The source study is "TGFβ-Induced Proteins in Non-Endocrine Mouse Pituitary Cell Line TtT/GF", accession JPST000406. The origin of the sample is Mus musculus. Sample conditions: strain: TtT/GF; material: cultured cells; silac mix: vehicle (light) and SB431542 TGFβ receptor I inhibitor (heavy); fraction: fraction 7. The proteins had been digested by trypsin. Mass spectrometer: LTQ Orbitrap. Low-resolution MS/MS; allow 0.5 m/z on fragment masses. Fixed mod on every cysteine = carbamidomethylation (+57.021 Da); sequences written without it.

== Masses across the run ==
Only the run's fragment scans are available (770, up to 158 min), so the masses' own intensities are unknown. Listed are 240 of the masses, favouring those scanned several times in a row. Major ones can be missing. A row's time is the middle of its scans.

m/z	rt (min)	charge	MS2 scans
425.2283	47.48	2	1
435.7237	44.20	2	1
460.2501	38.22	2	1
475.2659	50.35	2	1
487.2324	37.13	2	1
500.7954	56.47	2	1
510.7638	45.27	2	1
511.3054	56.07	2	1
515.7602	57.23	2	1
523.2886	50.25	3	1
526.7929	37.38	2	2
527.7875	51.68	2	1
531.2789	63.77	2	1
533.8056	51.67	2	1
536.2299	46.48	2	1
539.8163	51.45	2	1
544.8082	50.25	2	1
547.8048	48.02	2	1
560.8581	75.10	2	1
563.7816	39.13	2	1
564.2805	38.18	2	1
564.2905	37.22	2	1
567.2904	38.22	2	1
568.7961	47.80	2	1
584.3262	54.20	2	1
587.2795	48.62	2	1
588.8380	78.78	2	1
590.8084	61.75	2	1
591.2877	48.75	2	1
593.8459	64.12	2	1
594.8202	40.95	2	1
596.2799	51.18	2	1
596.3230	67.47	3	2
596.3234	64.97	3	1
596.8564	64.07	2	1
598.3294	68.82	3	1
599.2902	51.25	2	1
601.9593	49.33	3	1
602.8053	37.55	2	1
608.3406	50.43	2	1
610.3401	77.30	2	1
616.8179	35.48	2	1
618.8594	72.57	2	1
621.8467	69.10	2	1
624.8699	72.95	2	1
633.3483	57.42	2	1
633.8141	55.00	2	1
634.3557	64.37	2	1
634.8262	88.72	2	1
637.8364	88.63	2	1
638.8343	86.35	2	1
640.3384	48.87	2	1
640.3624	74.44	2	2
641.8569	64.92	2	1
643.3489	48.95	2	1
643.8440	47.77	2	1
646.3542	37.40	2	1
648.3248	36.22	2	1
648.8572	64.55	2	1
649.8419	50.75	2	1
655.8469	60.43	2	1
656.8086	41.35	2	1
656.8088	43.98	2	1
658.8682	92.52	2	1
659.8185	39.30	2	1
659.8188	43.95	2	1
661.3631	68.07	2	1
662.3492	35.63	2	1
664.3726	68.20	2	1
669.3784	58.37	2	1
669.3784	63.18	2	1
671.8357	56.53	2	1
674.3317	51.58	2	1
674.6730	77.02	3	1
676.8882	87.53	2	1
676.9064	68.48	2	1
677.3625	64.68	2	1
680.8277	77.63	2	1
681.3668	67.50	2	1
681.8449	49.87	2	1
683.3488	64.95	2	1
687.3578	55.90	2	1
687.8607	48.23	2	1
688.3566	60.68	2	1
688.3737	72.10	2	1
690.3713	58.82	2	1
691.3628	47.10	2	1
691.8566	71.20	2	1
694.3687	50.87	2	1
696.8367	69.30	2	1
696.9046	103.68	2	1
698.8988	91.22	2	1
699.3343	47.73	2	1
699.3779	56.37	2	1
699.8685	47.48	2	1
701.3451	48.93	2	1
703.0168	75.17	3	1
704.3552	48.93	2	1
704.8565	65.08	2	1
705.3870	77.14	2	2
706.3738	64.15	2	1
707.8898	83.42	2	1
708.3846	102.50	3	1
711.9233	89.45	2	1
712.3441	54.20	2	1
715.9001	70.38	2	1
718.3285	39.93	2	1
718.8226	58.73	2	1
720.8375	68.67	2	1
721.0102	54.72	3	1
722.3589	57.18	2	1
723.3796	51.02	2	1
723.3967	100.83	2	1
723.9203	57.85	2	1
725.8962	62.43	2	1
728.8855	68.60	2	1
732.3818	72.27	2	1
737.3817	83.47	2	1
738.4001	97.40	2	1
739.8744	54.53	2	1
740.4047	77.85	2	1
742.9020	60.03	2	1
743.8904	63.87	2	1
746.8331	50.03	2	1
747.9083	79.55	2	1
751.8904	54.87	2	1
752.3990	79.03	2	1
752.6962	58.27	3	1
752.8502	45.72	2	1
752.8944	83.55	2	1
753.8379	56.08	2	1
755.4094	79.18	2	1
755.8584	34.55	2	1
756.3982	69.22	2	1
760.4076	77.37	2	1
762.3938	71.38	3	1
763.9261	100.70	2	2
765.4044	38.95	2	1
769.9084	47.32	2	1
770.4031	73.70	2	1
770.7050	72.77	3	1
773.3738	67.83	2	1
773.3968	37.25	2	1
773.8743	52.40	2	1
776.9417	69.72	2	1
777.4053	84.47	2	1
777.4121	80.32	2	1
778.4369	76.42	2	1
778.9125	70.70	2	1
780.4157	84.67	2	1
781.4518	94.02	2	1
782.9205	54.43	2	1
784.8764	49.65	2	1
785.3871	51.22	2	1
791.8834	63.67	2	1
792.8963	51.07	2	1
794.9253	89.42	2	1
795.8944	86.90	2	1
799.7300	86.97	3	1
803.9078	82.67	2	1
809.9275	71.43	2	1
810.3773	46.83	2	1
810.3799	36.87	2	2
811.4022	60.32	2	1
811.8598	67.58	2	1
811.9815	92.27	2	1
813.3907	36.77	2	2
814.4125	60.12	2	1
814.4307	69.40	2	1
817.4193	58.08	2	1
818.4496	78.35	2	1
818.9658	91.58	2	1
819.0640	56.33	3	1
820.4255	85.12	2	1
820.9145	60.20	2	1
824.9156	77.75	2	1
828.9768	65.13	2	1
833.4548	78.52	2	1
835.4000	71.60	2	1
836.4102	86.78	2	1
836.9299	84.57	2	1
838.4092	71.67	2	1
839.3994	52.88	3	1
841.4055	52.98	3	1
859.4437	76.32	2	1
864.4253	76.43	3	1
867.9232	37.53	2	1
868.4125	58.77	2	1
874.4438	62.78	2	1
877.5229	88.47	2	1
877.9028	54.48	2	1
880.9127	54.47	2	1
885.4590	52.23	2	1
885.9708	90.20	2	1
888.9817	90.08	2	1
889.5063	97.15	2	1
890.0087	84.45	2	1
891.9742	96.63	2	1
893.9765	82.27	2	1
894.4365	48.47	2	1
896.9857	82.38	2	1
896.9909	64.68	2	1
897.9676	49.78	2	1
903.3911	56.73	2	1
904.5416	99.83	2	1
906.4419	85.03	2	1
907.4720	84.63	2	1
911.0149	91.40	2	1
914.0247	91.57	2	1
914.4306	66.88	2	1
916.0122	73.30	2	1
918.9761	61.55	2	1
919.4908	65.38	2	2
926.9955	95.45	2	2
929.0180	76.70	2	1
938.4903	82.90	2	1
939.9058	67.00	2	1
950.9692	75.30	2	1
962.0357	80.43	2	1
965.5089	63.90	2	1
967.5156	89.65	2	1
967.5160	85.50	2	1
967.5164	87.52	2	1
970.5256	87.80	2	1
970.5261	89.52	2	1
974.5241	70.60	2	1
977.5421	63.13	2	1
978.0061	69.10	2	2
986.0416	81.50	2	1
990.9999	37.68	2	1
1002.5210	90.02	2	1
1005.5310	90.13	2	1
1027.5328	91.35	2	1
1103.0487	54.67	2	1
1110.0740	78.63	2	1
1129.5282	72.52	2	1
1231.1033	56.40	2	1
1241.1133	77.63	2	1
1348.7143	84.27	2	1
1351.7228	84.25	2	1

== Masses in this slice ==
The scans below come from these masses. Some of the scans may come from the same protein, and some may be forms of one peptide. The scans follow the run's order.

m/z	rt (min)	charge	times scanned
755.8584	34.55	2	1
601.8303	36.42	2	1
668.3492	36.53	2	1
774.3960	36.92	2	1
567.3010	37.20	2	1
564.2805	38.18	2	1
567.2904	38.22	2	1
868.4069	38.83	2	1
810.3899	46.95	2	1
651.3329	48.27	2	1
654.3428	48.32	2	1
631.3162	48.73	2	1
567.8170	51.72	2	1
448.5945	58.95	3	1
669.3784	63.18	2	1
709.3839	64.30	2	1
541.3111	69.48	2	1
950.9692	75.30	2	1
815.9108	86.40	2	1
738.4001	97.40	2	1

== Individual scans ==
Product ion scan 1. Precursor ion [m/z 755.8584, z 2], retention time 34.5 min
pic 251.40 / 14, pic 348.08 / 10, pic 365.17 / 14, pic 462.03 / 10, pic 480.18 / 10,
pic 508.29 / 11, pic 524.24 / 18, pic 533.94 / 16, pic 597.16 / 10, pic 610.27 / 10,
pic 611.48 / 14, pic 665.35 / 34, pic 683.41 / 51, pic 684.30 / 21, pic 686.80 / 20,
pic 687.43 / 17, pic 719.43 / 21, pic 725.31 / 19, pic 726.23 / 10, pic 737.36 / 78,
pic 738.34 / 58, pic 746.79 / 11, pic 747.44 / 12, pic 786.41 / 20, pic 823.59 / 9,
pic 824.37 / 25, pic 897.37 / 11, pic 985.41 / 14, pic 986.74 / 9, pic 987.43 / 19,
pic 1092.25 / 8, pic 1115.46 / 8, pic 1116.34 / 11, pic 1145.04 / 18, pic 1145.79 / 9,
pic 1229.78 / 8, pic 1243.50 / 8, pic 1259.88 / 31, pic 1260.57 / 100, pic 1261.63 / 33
Annotation:
| m/z | ion |
|---|---|
| 348.08 | b3-H2O |
| 508.29 | b4-H2O |
| 524.24 | y4 |
| 597.16 | b5 |
| 687.43 | y5 or y11²⁺ |
| 725.31 | b6 |
| 726.23 | b6+i |
| 746.79 | p-H2O²⁺ |
| 786.41 | y6 |
| 824.37 | b7 |
| 897.37 | y7-NH3 |
| 985.41 | y8 |
| 987.43 | b8 |
| 1115.46 | b9 |
| 1243.50 | y10-NH3 |
| 1260.57 | y10 |
| 1261.63 | y10+i |
Likeliest peptide: HIDCAQVYQNEK(+6)
Confidence: near certain

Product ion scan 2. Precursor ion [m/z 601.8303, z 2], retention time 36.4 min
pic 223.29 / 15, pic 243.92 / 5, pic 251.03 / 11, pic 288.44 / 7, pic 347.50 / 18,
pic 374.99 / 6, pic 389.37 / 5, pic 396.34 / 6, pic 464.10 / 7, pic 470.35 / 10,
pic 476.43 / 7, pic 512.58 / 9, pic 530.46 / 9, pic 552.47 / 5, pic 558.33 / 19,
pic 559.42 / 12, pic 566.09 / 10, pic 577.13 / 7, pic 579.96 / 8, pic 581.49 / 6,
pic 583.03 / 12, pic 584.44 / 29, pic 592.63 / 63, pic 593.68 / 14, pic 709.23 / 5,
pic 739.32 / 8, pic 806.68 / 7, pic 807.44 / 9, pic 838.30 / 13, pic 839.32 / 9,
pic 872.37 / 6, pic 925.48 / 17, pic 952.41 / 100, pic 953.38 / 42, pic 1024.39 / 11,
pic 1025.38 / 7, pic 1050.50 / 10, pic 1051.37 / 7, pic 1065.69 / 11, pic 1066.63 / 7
Annotation:
| m/z | ion |
|---|---|
| 223.29 | a2 |
| 251.03 | b2 |
| 396.34 | y4 |
| 464.10 | b4 |
| 592.63 | p-H2O²⁺ |
| 739.32 | y7 |
| 807.44 | b7 |
| 838.30 | y8 |
| 839.32 | y8+i |
| 952.41 | y9 |
| 953.38 | y9+i |
| 1050.50 | b10 |
| 1051.37 | b10+i |
| 1065.69 | y10 |
| 1066.63 | y10+i |
Likeliest peptide: HINVTIEGGEK(+6)
Confidence: near certain

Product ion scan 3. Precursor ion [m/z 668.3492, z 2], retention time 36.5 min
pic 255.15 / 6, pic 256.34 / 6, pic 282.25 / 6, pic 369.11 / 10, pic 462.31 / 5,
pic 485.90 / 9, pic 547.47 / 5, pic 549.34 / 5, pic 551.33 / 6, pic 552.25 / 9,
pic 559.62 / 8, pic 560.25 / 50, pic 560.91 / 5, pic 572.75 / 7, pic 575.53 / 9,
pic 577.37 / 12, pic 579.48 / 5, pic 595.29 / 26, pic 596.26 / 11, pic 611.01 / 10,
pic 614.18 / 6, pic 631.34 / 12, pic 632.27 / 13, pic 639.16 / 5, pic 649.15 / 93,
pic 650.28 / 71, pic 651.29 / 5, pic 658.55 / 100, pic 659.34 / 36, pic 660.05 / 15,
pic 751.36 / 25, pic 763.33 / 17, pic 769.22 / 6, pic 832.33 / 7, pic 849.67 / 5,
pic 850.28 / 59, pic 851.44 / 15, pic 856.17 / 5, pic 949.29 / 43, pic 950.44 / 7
Annotation:
| m/z | ion |
|---|---|
| 369.11 | b4-H2O |
| 462.31 | y4 |
| 485.90 | b5 |
| 549.34 | y5 |
| 575.53 | y11²⁺ |
| 611.01 | y12²⁺ |
| 632.27 | y6-H2O |
| 660.05 | p-NH3²⁺ |
| 751.36 | y7 |
| 769.22 | b8-H2O |
| 832.33 | y8-H2O |
| 850.28 | y8 |
| 851.44 | y8+i |
| 856.17 | b9-H2O |
| 949.29 | y9 |
| 950.44 | y9+i |
Likeliest peptide: DASLVVTTSGDHK(+6)
Confidence: near certain

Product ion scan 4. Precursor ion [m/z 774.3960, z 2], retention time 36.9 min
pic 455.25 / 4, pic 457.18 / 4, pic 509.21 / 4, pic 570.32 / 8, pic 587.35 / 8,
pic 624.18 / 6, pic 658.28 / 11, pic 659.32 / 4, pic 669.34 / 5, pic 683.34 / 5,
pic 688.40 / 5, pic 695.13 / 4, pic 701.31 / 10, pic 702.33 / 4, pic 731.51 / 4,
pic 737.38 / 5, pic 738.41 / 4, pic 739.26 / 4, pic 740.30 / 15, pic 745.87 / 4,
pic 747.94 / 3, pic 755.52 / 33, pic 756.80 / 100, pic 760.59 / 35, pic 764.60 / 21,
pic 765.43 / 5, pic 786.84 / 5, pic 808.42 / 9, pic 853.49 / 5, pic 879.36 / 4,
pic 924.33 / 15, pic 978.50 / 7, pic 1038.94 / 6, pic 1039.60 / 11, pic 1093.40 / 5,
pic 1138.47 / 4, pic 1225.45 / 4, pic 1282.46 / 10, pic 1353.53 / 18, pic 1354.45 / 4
Annotation:
| m/z | ion |
|---|---|
| 455.25 | y5 |
| 509.21 | b6 |
| 570.32 | y6 |
| 624.18 | b7 |
| 669.34 | y7 |
| 695.13 | b8 |
| 740.30 | y8 |
| 745.87 | y16²⁺ |
| 808.42 | b9 |
| 853.49 | y9 |
| 879.36 | b10 |
| 924.33 | y10 |
| 978.50 | b11 |
| 1039.60 | y11 |
| 1093.40 | b12 |
| 1138.47 | y12 |
| 1225.45 | y13 |
| 1282.46 | y14 |
| 1353.53 | y15 |
| 1354.45 | y15+i |
Likeliest peptide: GHAGSVDAIAVDSSGAK(+6)
Confidence: near certain

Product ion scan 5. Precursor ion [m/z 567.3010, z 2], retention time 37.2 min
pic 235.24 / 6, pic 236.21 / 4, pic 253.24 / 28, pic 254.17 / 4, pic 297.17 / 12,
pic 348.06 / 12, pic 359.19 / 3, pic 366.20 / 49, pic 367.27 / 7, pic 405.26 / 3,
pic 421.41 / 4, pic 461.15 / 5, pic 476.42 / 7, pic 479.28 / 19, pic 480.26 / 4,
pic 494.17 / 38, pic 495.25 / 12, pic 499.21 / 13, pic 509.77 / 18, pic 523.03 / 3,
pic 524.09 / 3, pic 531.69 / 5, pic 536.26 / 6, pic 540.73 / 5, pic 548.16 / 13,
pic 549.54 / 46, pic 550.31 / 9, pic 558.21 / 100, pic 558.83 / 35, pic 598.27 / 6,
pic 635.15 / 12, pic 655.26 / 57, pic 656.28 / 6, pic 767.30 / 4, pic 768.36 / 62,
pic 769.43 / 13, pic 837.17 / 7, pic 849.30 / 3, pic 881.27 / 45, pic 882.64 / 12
Annotation:
| m/z | ion |
|---|---|
| 235.24 | b2-H2O |
| 253.24 | b2 |
| 297.17 | y3 |
| 348.06 | b3-H2O |
| 366.20 | b3 |
| 367.27 | b3+i |
| 461.15 | b4-H2O |
| 479.28 | b4 |
| 480.26 | b4+i |
| 499.21 | y5 |
| 509.77 | y10²⁺ |
| 536.26 | b5 |
| 558.21 | p-H2O²⁺ |
| 598.27 | y6 |
| 635.15 | b6 |
| 655.26 | y7 |
| 656.28 | y7+i |
| 768.36 | y8 |
| 769.43 | y8+i |
| 837.17 | b8 |
| 881.27 | y9 |
Likeliest peptide: DHLLGVSDSGK(+6)
Confidence: near certain

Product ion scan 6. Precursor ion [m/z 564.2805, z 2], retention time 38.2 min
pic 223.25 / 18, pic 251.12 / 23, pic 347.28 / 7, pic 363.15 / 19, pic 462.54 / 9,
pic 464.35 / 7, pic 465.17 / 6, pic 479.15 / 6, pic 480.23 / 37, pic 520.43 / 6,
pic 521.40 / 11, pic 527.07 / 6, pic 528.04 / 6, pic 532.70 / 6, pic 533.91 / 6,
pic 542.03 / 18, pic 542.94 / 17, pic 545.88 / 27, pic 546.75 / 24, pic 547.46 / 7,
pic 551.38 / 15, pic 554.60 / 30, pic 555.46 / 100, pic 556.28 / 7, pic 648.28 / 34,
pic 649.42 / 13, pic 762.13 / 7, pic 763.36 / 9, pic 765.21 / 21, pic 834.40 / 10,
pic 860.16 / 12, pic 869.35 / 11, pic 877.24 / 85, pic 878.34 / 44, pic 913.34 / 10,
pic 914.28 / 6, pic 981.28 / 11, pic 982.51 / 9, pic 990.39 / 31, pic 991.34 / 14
Annotation:
| m/z | ion |
|---|---|
| 223.25 | a2 |
| 251.12 | b2 |
| 347.28 | b3-H2O |
| 363.15 | y3 |
| 480.23 | b4 |
| 555.46 | p-H2O²⁺ |
| 648.28 | y5 |
| 649.42 | y5+i |
| 763.36 | y6 |
| 765.21 | b6 |
| 834.40 | b7-H2O |
| 877.24 | y7 |
| 878.34 | y7+i |
| 981.28 | b8 |
| 990.39 | y8 |
| 991.34 | y8+i |
Likeliest peptide: HINDWVSEK
Confidence: near certain

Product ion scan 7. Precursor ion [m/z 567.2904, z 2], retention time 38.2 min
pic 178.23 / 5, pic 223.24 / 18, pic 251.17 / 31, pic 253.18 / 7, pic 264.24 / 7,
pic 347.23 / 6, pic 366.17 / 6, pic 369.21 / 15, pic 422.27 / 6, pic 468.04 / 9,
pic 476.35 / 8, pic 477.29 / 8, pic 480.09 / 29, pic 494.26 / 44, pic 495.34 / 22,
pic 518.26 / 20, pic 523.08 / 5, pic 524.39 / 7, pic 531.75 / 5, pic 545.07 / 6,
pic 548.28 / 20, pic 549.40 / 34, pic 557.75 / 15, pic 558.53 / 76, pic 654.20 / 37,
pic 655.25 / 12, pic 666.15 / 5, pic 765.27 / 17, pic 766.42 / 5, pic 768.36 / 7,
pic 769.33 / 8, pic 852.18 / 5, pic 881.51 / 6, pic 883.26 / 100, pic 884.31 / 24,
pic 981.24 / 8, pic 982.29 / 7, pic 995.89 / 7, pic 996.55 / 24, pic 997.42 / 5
Compared with scan 6, this peptide measures about 6.02 Da heavier. Shared peaks include that scan's b2, b4, b6 and b8. Shifted by that mass: scan 6's y3 to 369.21, y5 to 654.20, y6 to 769.33, y7 to 883.26, y8 to 996.55.
Annotation:
| m/z | ion |
|---|---|
| 223.24 | a2 |
| 251.17 | b2 |
| 347.23 | b3-H2O |
| 369.21 | y3 |
| 468.04 | y4 |
| 480.09 | b4 |
| 558.53 | p-H2O²⁺ |
| 654.20 | y5 |
| 655.25 | y5+i |
| 666.15 | b5 |
| 765.27 | b6 |
| 766.42 | b6+i |
| 769.33 | y6 |
| 852.18 | b7 |
| 883.26 | y7 |
| 884.31 | y7+i |
| 981.24 | b8 |
| 996.55 | y8 |
| 997.42 | y8+i |
Likeliest peptide: HINDWVSEK(+6)
Confidence: near certain

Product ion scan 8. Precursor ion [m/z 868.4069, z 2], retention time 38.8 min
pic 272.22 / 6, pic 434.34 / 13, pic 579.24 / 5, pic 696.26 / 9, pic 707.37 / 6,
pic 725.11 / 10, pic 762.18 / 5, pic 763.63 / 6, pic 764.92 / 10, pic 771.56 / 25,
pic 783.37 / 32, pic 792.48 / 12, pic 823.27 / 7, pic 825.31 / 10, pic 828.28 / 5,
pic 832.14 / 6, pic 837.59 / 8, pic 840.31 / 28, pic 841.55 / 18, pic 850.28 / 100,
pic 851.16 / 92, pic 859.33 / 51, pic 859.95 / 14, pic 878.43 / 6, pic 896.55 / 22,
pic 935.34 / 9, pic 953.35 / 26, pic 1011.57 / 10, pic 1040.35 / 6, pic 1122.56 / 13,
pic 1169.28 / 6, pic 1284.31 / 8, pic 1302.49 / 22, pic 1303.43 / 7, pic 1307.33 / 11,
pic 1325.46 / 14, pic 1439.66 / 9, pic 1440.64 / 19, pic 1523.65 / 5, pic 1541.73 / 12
Annotation:
| m/z | ion |
|---|---|
| 434.34 | y4 |
| 579.24 | b6-H2O |
| 696.26 | y6 |
| 707.37 | b7-H2O |
| 725.11 | b7 |
| 771.56 | y14²⁺ |
| 783.37 | y7 |
| 792.48 | b15²⁺ |
| 823.27 | b8-NH3 |
| 840.31 | b8 |
| 859.33 | p-H2O²⁺ |
| 878.43 | y8-H2O |
| 896.55 | y8 |
| 935.34 | b9-H2O |
| 953.35 | b9 |
| 1011.57 | y9 |
| 1040.35 | b10 |
| 1122.56 | y10-NH3 |
| 1169.28 | b11-H2O |
| 1302.49 | b12 |
| 1303.43 | b12+i |
| 1325.46 | y12 |
| 1439.66 | b13 |
| 1440.64 | y13 |
| 1523.65 | y14-H2O |
| 1541.73 | y14 |
Likeliest peptide: GHTDSVQDISFDHSGK(+6)
Confidence: near certain

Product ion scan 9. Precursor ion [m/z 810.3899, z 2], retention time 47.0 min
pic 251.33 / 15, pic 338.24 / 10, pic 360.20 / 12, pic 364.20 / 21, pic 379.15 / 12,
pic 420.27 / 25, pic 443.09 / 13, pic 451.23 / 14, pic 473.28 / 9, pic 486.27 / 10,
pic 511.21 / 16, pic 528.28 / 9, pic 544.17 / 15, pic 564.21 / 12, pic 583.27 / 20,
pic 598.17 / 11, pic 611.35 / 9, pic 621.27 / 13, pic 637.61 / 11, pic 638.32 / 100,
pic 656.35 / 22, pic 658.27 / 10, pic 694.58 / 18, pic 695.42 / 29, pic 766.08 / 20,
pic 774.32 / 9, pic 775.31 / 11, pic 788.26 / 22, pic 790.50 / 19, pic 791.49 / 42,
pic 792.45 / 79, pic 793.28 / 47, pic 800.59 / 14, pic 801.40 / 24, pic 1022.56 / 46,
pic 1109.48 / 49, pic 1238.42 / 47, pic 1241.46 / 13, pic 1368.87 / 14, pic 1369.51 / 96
Annotation:
| m/z | ion |
|---|---|
| 251.33 | b2 |
| 364.20 | b3-H2O |
| 379.15 | y3 |
| 511.21 | b4 |
| 598.17 | b5 |
| 611.35 | y5 |
| 621.27 | b11²⁺ |
| 695.42 | b6 |
| 766.08 | b7 |
| 801.40 | p-H2O²⁺ |
| 1022.56 | y9 |
| 1109.48 | y10 |
| 1238.42 | y11 |
| 1241.46 | b11 |
| 1369.51 | y12 |
Likeliest peptide: HLMESPANEMTPTR(+6)
Confidence: near certain

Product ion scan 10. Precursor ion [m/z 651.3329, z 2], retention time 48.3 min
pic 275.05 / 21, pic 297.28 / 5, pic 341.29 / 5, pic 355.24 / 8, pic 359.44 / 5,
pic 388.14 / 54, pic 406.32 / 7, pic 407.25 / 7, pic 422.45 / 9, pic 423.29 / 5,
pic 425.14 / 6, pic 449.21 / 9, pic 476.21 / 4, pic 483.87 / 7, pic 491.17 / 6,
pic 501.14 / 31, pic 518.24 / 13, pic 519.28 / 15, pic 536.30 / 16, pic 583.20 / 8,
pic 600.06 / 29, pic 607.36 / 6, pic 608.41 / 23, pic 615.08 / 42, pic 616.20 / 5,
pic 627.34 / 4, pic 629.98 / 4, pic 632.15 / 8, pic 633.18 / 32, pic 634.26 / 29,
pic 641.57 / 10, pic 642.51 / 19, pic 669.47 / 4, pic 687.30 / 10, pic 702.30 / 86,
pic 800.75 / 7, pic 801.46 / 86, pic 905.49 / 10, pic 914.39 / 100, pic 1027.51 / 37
Annotation:
| m/z | ion |
|---|---|
| 275.05 | b2 or y3 |
| 388.14 | b3 |
| 501.14 | b4 |
| 518.24 | y6 |
| 583.20 | b5-NH3 |
| 600.06 | b5 |
| 615.08 | y7 |
| 616.20 | y7+i |
| 642.51 | p-H2O²⁺ |
| 669.47 | b6-H2O |
| 687.30 | b6 |
| 702.30 | y8 |
| 801.46 | y9 |
| 914.39 | y10 |
| 1027.51 | y11 |
Likeliest peptide: NCIIVSPDAGGAK
Confidence: near certain

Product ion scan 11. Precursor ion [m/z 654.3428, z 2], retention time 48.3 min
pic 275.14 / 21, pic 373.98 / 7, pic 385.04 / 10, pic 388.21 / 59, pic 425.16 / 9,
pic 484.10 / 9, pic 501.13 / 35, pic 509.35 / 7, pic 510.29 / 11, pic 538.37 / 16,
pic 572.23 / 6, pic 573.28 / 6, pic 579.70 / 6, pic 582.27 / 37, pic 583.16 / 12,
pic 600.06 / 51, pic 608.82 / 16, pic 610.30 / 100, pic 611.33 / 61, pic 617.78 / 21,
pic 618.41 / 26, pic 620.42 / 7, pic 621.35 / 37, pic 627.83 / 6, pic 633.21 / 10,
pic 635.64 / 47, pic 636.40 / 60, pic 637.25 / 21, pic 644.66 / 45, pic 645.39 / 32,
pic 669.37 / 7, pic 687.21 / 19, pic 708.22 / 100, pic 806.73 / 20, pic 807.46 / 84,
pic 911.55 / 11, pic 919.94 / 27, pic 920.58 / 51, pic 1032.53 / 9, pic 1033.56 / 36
Relative to scan 10, this peptide measures about 6.02 Da heavier. Shared peaks include scan 10's b3, b4, b5 and b6. Shifted by that mass: scan 10's y7 to 621.35, y8 to 708.22, y9 to 807.46, y10 to 920.58, y11 to 1033.56.
Annotation:
| m/z | ion |
|---|---|
| 275.14 | b2 |
| 388.21 | b3 |
| 484.10 | b4-NH3 |
| 501.13 | b4 |
| 572.23 | a5 |
| 582.27 | b5-H2O |
| 600.06 | b5 |
| 621.35 | y7 |
| 645.39 | p-H2O²⁺ |
| 669.37 | b6-H2O |
| 687.21 | b6 |
| 708.22 | y8 |
| 807.46 | y9 |
| 920.58 | y10 |
| 1033.56 | y11 |
Likeliest peptide: NCIIVSPDAGGAK(+6)
Confidence: very likely

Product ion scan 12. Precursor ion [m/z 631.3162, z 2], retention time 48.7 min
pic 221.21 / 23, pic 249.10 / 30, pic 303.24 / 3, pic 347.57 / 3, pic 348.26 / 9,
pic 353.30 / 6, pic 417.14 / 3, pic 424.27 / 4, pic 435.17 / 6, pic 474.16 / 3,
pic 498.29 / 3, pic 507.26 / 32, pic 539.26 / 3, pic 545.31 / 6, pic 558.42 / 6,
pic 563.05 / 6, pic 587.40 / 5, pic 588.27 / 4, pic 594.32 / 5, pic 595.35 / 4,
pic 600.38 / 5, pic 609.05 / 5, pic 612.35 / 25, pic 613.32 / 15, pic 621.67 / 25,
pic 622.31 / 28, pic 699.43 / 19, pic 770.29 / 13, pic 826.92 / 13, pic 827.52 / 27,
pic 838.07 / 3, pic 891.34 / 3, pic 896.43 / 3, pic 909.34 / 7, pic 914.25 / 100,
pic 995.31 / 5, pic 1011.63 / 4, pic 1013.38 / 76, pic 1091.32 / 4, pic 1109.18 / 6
Annotation:
| m/z | ion |
|---|---|
| 221.21 | a2 |
| 249.10 | b2 |
| 348.26 | b3 |
| 353.30 | y3 |
| 417.14 | b4-H2O |
| 424.27 | y4 |
| 435.17 | b4 |
| 474.16 | b5-H2O |
| 507.26 | y10²⁺ |
| 539.26 | y5 |
| 545.31 | b6-H2O |
| 563.05 | b6 |
| 622.31 | p-H2O²⁺ |
| 699.43 | y6 |
| 770.29 | y7 |
| 827.52 | y8 |
| 891.34 | b9-H2O |
| 896.43 | y9-H2O |
| 909.34 | b9 |
| 914.25 | y9 |
| 995.31 | y10-H2O |
| 1013.38 | y10 |
| 1091.32 | b11-H2O |
Likeliest peptide: TFVSGACDASIK(+6)
Confidence: near certain

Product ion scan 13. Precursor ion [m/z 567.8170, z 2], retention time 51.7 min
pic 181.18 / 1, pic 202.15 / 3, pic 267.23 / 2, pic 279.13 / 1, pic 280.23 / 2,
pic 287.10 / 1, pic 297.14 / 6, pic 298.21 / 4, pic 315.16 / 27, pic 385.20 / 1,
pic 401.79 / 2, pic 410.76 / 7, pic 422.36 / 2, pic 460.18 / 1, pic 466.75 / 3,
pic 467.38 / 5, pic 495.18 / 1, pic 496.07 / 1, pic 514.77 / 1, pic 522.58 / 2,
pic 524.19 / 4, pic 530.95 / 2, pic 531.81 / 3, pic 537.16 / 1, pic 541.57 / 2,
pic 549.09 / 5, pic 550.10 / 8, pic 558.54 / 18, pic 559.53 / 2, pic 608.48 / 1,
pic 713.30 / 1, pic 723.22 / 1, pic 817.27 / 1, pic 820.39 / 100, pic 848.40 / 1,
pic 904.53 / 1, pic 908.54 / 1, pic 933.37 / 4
Annotation:
| m/z | ion |
|---|---|
| 202.15 | b2 |
| 297.14 | b3-H2O |
| 315.16 | b3 |
| 410.76 | y7²⁺ |
| 422.36 | y3 |
| 467.38 | y8²⁺ |
| 558.54 | p-H2O²⁺ |
| 820.39 | y7 |
| 933.37 | y8 |
Likeliest peptide: NSLPDSVQIR(+6)
Confidence: near certain

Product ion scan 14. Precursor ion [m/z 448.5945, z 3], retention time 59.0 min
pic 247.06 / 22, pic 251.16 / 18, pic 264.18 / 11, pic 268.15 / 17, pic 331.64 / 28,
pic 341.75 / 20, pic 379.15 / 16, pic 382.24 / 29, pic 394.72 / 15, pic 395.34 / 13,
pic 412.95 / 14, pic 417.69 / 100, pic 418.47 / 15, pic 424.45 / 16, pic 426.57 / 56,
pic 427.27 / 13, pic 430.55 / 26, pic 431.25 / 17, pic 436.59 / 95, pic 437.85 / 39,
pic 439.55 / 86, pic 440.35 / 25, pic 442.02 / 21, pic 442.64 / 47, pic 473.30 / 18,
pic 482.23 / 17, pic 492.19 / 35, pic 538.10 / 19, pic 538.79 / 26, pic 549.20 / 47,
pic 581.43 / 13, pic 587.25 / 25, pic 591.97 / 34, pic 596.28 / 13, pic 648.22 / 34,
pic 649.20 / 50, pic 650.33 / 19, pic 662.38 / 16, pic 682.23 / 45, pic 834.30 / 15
Annotation:
| m/z | ion |
|---|---|
| 251.16 | b2 |
| 268.15 | y2 |
| 331.64 | b7²⁺ |
| 341.75 | y6²⁺ |
| 379.15 | b4 |
| 382.24 | b8²⁺ |
| 426.57 | y8²⁺ |
| 437.85 | b9-H2O²⁺ |
| 442.64 | p-H2O³⁺ |
| 473.30 | b10-H2O²⁺ |
| 482.23 | b10²⁺ |
| 492.19 | b5 |
| 549.20 | b6 |
| 581.43 | y5 |
| 587.25 | b12-H2O²⁺ |
| 596.28 | b12²⁺ |
| 662.38 | b7 |
| 682.23 | y6 |
Likeliest peptide: HLAGLGLTEAIDK(+6)
Confidence: near certain

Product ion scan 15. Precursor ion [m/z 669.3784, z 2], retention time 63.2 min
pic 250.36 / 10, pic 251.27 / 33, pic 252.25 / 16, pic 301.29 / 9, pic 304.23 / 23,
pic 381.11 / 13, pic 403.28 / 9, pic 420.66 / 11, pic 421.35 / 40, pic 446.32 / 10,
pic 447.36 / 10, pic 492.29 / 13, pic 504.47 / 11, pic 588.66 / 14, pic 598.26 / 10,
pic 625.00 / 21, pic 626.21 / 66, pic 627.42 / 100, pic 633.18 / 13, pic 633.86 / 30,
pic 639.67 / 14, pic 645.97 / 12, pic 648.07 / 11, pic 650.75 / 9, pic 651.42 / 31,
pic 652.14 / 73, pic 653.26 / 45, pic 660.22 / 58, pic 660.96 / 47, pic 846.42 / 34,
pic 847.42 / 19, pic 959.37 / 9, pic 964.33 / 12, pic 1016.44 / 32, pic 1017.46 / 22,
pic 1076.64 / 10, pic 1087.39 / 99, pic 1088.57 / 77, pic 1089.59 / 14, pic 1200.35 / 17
Annotation:
| m/z | ion |
|---|---|
| 251.27 | b2 |
| 304.23 | b3-H2O |
| 446.32 | y4 |
| 492.29 | b5 |
| 660.22 | p-H2O²⁺ |
| 846.42 | y8 |
| 847.42 | y8+i |
| 959.37 | y9 |
| 1016.44 | y10 |
| 1017.46 | y10+i |
| 1076.64 | b11 |
| 1087.39 | y11 |
| 1088.57 | y11+i |
| 1200.35 | y12 |
Likeliest peptide: HLAGLGLTEAIDK
Confidence: near certain

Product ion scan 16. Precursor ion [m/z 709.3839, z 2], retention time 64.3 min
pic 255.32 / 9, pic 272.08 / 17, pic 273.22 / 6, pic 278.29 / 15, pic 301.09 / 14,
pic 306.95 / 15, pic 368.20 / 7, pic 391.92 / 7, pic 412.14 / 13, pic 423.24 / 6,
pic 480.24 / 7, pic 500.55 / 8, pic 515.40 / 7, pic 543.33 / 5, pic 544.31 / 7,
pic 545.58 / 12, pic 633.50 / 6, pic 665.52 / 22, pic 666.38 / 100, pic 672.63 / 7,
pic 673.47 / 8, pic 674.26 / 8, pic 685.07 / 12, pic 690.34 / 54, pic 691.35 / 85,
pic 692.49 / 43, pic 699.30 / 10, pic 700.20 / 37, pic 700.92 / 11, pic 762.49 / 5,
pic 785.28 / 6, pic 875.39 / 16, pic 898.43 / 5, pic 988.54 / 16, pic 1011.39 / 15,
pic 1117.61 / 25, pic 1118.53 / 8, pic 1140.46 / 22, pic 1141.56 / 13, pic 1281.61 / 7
Annotation:
| m/z | ion |
|---|---|
| 278.29 | y2 |
| 301.09 | b2 |
| 412.14 | b3-H2O |
| 515.40 | a4 |
| 543.33 | b4 |
| 633.50 | y5 |
| 700.20 | p-H2O²⁺ |
| 785.28 | b6 |
| 875.39 | y7 |
| 898.43 | b7 |
| 988.54 | y8 |
| 1011.39 | b8 |
| 1117.61 | y9 |
| 1118.53 | y9+i |
| 1140.46 | b9 |
| 1141.56 | b9+i |
Likeliest peptide: HYELNQLLEPR(+6)
Confidence: near certain

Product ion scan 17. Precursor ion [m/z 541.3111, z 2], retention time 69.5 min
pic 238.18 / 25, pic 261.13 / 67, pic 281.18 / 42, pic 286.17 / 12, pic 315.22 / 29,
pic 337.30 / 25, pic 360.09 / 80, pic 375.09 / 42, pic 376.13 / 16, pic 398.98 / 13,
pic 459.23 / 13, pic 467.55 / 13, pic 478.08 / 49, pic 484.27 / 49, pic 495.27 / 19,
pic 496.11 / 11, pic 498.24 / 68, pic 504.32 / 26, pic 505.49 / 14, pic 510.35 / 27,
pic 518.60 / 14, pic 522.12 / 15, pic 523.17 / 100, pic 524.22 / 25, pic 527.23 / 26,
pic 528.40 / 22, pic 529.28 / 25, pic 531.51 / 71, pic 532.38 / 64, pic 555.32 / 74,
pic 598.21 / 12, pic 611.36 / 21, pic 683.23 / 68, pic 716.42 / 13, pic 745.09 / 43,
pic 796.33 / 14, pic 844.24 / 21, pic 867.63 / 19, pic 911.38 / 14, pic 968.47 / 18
Annotation:
| m/z | ion |
|---|---|
| 238.18 | y2 |
| 286.17 | b3 |
| 337.30 | y3 |
| 398.98 | y7²⁺ or b4 |
| 484.27 | y4 |
| 510.35 | b5-NH3 |
| 527.23 | b5 |
| 555.32 | y5 |
| 598.21 | b6 |
| 683.23 | y6 |
| 796.33 | y7 |
| 844.24 | b8 |
| 911.38 | y8 |
| 968.47 | y9 |
Likeliest peptide: IGDLQAFVGR(+6)
Confidence: near certain

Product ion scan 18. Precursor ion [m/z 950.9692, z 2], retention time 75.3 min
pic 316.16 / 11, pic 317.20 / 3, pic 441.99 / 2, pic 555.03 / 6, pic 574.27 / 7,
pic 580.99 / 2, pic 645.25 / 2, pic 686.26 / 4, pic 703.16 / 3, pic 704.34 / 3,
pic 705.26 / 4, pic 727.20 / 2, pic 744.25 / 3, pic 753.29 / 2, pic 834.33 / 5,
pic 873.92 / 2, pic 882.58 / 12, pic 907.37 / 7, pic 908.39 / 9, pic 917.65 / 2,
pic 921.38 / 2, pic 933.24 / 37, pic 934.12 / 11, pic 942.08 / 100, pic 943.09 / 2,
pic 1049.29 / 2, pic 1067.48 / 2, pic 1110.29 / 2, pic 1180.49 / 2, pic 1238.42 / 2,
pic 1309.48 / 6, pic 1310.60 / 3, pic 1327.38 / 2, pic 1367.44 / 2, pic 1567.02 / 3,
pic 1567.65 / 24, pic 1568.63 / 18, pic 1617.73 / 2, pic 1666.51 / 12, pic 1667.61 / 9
Annotation:
| m/z | ion |
|---|---|
| 316.16 | b3-H2O |
| 574.27 | y5 |
| 645.25 | b6-H2O |
| 686.26 | y6-NH3 |
| 703.16 | y6 |
| 834.33 | y7 |
| 882.58 | y15²⁺ |
| 942.08 | p-H2O²⁺ |
| 1067.48 | b9 |
| 1180.49 | b10-H2O |
| 1238.42 | y10 |
| 1309.48 | b11-H2O |
| 1567.65 | y13 |
| 1568.63 | y13+i |
| 1617.73 | b14-NH3 |
Likeliest peptide: HPVSLEQYLMEGSYNK(+6)
Confidence: near certain

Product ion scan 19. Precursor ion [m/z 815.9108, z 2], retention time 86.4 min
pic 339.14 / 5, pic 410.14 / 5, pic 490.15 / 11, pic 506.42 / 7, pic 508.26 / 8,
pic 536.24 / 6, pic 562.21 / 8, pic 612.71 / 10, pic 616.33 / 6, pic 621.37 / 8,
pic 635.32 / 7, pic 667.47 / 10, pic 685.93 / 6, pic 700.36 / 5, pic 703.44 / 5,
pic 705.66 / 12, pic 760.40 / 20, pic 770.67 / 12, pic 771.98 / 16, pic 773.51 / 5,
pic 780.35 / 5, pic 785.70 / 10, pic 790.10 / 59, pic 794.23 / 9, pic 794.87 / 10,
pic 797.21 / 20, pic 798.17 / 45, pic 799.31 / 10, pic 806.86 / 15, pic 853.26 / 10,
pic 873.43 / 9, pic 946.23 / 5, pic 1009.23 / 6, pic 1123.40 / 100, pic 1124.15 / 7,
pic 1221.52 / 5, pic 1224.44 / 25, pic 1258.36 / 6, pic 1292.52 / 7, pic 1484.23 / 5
Annotation:
| m/z | ion |
|---|---|
| 339.14 | y3 |
| 410.14 | y4 |
| 490.15 | b5-H2O |
| 508.26 | b5 |
| 562.21 | y11²⁺ |
| 612.71 | y12²⁺ |
| 667.47 | y7 |
| 700.36 | b7-H2O |
| 705.66 | y14-H2O²⁺ |
| 798.17 | y8 |
| 799.31 | y8+i |
| 806.86 | p-H2O²⁺ |
| 946.23 | b9-H2O |
| 1009.23 | y10-NH3 |
| 1123.40 | y11 |
| 1221.52 | b12 |
| 1224.44 | y12 |
| 1292.52 | b13 |
Likeliest peptide: AMGFTPLDMGSLASAR(+6)
Confidence: near certain

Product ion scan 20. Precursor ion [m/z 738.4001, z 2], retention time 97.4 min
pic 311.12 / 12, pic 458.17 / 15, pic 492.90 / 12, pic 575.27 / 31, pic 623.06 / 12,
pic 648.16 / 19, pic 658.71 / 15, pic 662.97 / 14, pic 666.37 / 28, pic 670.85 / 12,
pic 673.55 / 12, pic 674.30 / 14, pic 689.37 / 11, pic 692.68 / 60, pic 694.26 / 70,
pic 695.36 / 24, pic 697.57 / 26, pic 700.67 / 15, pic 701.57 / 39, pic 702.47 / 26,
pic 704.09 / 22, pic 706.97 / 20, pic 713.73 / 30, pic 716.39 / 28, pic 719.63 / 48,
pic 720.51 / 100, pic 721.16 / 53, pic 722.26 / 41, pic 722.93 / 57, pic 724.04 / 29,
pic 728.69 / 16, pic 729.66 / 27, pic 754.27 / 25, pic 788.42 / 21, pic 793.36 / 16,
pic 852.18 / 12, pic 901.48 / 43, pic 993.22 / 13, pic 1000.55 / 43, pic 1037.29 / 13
Annotation:
| m/z | ion |
|---|---|
| 311.12 | y3 |
| 458.17 | b5-H2O |
| 575.27 | b6 |
| 666.37 | y12²⁺ |
| 729.66 | p-H2O²⁺ |
| 754.27 | y7 |
| 901.48 | y8 |
| 1000.55 | y9 |
| 1037.29 | b10 |
Likeliest peptide: GSIFAVFDSIQSAK(+6)
Confidence: likely

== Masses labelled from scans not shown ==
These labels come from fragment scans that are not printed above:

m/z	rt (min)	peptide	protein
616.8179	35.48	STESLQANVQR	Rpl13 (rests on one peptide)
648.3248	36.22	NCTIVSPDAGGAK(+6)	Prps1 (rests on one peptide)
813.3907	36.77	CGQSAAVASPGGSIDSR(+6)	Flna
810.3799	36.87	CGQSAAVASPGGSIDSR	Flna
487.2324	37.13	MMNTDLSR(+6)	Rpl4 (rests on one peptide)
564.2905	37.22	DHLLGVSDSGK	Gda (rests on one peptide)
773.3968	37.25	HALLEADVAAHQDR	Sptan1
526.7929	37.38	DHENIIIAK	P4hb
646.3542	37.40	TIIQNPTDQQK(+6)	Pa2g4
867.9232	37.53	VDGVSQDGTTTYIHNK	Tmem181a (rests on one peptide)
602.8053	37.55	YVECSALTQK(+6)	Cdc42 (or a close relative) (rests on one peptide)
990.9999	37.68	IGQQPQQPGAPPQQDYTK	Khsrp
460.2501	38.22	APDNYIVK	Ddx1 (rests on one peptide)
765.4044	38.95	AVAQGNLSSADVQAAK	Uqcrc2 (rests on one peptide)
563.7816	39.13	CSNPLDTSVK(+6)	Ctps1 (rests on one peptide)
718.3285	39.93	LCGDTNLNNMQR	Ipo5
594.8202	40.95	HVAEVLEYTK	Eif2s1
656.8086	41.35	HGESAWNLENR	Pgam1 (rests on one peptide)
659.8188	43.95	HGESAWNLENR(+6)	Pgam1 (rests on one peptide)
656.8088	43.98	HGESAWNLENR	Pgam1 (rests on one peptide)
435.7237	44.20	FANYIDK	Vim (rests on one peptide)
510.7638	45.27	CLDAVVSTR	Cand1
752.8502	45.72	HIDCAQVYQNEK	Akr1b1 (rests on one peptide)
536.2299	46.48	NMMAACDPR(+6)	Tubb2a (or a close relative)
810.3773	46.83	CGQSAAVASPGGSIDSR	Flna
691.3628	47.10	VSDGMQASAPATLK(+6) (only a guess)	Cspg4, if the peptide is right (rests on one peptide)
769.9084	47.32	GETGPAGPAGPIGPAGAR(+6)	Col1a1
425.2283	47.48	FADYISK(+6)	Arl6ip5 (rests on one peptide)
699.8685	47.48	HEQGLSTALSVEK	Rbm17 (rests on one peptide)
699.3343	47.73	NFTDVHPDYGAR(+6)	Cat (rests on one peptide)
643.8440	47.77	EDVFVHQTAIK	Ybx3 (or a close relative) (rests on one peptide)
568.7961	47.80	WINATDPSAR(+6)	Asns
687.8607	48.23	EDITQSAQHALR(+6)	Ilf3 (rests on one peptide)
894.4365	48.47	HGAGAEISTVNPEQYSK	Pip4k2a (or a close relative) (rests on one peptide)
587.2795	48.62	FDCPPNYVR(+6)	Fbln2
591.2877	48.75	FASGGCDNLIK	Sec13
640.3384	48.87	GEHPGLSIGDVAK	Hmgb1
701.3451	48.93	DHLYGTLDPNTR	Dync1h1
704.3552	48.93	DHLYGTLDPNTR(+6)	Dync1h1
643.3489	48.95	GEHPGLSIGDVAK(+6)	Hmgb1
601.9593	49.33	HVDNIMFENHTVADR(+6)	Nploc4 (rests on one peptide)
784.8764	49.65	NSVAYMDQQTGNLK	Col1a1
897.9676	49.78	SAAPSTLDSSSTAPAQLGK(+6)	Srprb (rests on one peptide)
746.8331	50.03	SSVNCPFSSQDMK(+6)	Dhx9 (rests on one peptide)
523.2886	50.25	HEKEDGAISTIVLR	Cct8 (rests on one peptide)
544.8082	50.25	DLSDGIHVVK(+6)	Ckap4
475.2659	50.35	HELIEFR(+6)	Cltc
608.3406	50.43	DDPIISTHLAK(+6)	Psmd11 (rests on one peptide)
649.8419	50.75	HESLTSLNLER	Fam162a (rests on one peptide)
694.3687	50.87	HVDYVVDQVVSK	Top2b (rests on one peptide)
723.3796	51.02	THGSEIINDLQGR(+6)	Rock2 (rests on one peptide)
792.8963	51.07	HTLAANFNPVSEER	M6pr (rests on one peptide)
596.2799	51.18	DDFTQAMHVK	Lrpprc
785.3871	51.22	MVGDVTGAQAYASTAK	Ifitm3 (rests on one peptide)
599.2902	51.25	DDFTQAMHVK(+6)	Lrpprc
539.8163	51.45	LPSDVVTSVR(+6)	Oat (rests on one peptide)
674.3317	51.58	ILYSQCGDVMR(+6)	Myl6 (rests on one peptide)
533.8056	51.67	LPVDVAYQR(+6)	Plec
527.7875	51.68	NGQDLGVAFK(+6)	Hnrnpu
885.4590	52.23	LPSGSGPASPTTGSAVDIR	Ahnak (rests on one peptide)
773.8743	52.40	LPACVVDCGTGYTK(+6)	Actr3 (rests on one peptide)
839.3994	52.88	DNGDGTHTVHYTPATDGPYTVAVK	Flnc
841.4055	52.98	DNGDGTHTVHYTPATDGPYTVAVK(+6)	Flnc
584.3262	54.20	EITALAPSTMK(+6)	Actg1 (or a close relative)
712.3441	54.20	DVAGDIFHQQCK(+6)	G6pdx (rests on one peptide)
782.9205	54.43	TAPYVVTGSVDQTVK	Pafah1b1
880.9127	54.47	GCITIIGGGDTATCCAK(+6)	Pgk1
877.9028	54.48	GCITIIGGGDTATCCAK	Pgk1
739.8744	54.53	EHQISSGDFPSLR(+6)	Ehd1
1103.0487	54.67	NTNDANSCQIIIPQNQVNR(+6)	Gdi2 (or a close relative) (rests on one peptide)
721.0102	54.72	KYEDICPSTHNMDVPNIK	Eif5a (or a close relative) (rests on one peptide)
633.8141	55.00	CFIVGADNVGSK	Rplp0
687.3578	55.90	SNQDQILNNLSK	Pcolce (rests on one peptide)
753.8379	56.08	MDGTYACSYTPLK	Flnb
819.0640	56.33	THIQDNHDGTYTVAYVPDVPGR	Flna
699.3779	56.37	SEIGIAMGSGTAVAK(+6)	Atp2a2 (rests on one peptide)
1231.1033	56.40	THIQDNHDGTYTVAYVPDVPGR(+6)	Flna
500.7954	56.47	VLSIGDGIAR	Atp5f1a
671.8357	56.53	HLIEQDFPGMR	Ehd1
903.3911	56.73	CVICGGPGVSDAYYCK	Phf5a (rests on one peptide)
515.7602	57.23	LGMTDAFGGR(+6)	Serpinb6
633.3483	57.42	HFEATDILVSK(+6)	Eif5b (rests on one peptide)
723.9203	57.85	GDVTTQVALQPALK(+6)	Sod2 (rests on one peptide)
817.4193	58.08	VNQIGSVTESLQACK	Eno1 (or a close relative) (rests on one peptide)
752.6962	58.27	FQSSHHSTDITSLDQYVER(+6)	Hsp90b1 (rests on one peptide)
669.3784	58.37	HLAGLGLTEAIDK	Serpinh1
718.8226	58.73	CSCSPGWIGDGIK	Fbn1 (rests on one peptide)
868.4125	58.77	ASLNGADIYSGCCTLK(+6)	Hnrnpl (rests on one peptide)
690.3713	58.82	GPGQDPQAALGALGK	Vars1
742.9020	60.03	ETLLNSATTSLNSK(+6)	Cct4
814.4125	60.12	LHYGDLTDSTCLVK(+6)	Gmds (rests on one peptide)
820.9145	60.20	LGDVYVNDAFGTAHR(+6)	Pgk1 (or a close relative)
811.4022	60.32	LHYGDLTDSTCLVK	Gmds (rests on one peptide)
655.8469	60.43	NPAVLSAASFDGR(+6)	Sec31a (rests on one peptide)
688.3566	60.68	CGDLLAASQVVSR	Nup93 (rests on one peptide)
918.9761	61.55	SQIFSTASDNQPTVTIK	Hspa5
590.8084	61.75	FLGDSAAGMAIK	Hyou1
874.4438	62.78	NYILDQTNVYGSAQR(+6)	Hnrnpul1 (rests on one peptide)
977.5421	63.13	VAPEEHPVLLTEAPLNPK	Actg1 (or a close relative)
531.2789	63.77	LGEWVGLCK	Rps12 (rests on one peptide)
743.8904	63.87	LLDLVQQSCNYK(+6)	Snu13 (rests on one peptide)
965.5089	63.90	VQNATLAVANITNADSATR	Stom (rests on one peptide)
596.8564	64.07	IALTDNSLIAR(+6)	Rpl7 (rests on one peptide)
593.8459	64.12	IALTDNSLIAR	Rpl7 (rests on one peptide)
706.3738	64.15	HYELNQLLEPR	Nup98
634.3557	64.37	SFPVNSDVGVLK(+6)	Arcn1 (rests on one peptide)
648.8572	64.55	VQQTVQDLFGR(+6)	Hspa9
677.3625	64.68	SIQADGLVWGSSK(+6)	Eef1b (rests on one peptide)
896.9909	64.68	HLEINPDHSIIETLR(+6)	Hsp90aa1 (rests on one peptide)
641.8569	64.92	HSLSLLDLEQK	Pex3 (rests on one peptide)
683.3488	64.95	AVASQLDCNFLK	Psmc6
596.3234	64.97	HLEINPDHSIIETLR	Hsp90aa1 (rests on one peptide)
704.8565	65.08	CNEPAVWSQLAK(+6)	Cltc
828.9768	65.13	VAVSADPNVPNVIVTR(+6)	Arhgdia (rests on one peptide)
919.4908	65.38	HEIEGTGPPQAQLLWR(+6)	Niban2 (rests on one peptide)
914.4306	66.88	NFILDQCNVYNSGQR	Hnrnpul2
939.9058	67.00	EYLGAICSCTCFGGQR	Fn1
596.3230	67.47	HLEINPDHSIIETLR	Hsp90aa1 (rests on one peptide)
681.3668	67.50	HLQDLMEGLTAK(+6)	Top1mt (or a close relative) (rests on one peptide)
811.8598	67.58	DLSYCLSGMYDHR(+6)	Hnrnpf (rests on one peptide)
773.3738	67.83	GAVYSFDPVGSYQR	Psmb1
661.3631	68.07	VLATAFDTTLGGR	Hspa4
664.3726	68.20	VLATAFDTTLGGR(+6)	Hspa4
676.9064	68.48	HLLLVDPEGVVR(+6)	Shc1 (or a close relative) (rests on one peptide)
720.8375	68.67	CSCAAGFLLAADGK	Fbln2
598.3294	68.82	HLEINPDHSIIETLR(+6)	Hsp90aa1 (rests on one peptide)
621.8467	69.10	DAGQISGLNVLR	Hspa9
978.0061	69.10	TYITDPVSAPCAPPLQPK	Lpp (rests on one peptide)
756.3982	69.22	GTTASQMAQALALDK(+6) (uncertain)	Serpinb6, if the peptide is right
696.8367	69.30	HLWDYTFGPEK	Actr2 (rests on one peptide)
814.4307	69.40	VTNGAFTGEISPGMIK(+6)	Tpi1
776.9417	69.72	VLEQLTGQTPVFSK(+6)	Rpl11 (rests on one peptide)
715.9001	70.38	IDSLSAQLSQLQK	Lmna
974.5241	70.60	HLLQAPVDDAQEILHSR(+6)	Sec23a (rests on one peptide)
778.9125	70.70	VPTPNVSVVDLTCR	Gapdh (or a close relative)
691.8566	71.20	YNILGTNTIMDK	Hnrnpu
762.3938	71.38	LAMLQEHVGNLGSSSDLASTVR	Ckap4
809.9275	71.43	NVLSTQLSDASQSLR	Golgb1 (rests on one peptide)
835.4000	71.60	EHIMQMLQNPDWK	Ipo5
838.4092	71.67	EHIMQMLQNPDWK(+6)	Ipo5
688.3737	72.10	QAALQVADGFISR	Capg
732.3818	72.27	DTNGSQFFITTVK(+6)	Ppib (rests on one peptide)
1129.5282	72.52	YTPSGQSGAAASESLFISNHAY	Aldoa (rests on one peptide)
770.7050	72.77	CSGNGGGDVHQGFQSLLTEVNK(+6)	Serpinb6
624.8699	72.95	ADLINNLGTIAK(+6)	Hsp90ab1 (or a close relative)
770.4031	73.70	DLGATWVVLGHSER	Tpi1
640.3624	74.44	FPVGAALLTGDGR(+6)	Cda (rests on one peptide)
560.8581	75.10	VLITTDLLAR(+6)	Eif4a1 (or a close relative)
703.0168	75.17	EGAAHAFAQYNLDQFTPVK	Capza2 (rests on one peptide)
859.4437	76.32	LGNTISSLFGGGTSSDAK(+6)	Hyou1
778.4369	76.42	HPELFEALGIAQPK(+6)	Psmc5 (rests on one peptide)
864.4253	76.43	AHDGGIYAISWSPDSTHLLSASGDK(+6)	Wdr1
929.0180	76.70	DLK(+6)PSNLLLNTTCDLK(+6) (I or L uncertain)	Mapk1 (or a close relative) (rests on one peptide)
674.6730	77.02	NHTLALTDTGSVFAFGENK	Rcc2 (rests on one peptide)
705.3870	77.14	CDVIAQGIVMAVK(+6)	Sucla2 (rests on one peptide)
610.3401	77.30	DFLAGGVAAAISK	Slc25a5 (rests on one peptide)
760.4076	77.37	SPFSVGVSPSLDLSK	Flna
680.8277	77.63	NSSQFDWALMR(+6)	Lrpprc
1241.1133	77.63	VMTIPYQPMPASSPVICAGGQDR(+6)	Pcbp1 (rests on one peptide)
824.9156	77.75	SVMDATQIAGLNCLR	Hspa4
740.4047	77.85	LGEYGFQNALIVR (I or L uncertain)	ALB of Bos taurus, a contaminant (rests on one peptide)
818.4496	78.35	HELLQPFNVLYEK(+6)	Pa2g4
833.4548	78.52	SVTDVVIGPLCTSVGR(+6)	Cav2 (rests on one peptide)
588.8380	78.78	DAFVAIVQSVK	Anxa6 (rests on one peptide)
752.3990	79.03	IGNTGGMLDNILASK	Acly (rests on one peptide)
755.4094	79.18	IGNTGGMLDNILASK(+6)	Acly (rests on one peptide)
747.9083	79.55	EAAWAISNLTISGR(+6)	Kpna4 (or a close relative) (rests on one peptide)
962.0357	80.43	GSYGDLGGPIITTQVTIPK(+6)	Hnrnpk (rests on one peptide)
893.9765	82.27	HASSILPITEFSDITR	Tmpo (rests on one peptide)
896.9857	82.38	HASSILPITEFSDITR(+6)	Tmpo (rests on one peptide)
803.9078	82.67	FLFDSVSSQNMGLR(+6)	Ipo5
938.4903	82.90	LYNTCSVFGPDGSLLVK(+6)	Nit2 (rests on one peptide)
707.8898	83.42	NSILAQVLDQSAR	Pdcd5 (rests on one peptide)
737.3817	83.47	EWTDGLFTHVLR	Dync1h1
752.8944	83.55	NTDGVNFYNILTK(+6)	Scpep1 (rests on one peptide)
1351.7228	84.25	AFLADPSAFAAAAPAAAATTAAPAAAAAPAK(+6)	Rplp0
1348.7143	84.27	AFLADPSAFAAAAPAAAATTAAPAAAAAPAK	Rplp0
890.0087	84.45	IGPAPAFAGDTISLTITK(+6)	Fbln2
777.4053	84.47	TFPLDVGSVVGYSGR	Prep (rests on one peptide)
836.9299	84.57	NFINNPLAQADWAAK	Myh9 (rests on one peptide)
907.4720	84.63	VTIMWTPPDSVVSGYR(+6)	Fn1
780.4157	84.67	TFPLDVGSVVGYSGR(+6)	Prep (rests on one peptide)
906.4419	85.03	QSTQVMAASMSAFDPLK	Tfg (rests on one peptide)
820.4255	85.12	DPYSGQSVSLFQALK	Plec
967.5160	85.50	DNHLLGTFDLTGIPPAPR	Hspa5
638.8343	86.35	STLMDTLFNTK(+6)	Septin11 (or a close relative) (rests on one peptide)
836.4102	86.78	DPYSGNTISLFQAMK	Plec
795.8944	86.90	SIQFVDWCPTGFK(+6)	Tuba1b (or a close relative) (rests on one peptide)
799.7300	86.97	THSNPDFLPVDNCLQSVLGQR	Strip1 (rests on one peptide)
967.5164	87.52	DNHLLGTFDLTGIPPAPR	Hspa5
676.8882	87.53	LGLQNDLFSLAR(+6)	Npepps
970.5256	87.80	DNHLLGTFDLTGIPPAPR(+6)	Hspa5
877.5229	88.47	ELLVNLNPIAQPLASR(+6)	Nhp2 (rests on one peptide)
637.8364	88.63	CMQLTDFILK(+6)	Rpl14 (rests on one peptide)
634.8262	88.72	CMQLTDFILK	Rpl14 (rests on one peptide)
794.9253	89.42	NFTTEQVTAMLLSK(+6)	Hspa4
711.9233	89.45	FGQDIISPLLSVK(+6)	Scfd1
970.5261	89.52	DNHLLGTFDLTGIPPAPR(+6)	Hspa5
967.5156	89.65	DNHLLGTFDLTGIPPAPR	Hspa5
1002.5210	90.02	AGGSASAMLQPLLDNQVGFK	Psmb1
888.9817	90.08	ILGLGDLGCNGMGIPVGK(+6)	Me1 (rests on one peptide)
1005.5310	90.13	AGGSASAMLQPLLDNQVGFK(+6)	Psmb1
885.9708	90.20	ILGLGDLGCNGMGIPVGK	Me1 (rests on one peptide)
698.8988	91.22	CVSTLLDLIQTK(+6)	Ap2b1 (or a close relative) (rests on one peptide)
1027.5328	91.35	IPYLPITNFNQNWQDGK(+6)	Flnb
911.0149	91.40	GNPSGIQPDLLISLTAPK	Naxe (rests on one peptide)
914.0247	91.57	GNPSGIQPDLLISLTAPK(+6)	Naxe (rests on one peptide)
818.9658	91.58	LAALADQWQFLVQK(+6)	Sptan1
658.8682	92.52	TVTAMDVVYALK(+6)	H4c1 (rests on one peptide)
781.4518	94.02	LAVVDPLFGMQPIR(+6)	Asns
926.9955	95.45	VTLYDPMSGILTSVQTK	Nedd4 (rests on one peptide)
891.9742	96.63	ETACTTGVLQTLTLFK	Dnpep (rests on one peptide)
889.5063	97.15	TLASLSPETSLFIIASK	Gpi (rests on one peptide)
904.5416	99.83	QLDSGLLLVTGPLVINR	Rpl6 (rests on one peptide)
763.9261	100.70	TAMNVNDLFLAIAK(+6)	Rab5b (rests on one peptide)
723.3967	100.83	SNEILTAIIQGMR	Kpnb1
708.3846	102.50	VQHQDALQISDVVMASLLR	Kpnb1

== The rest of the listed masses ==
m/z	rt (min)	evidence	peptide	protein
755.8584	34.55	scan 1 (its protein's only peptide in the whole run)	HIDCAQVYQNEK(+6)	Akr1b1 (rests on one peptide)
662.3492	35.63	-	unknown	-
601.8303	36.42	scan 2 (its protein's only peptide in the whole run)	HINVTIEGGEK(+6)	Abcc1 (rests on one peptide)
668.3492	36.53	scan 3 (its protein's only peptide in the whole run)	DASLVVTTSGDHK(+6)	Aamp (rests on one peptide)
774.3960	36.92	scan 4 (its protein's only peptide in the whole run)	GHAGSVDAIAVDSSGAK(+6)	Wdr12 (rests on one peptide)
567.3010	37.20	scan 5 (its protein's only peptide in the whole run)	DHLLGVSDSGK(+6)	Gda (rests on one peptide)
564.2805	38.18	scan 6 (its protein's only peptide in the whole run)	HINDWVSEK	Serpinb8 (rests on one peptide)
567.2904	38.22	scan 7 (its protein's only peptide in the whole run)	HINDWVSEK(+6)	Serpinb8 (rests on one peptide)
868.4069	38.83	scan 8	GHTDSVQDISFDHSGK(+6)	Pafah1b1
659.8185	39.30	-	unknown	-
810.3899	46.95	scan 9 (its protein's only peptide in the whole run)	HLMESPANEMTPTR(+6)	Lap3 (rests on one peptide)
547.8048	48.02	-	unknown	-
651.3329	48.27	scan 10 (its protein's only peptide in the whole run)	NCIIVSPDAGGAK	Prps2 (rests on one peptide)
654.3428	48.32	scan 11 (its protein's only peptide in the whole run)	NCIIVSPDAGGAK(+6)	Prps2 (rests on one peptide)
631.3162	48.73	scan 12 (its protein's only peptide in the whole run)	TFVSGACDASIK(+6)	Gnb2 (rests on one peptide)
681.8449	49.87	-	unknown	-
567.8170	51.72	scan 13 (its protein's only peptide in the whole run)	NSLPDSVQIR(+6)	Eif6 (rests on one peptide)
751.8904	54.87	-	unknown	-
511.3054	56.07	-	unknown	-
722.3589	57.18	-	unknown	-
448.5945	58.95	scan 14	HLAGLGLTEAIDK(+6)	Serpinh1
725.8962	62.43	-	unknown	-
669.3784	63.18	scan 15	HLAGLGLTEAIDK	Serpinh1
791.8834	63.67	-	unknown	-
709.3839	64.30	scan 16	HYELNQLLEPR(+6)	Nup98
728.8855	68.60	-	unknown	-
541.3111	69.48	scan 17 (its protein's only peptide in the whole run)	IGDLQAFVGR(+6)	Slc3a2 (rests on one peptide)
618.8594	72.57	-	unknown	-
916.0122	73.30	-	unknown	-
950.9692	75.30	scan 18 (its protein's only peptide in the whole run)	HPVSLEQYLMEGSYNK(+6)	Psmd8 (rests on one peptide)
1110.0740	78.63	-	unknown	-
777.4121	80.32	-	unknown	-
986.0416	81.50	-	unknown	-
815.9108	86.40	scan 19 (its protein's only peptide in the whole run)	AMGFTPLDMGSLASAR(+6)	Steap3 (rests on one peptide)
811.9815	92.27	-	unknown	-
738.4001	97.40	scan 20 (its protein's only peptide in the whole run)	GSIFAVFDSIQSAK(+6) (uncertain)	Ssb, if the peptide is right (rests on one peptide)
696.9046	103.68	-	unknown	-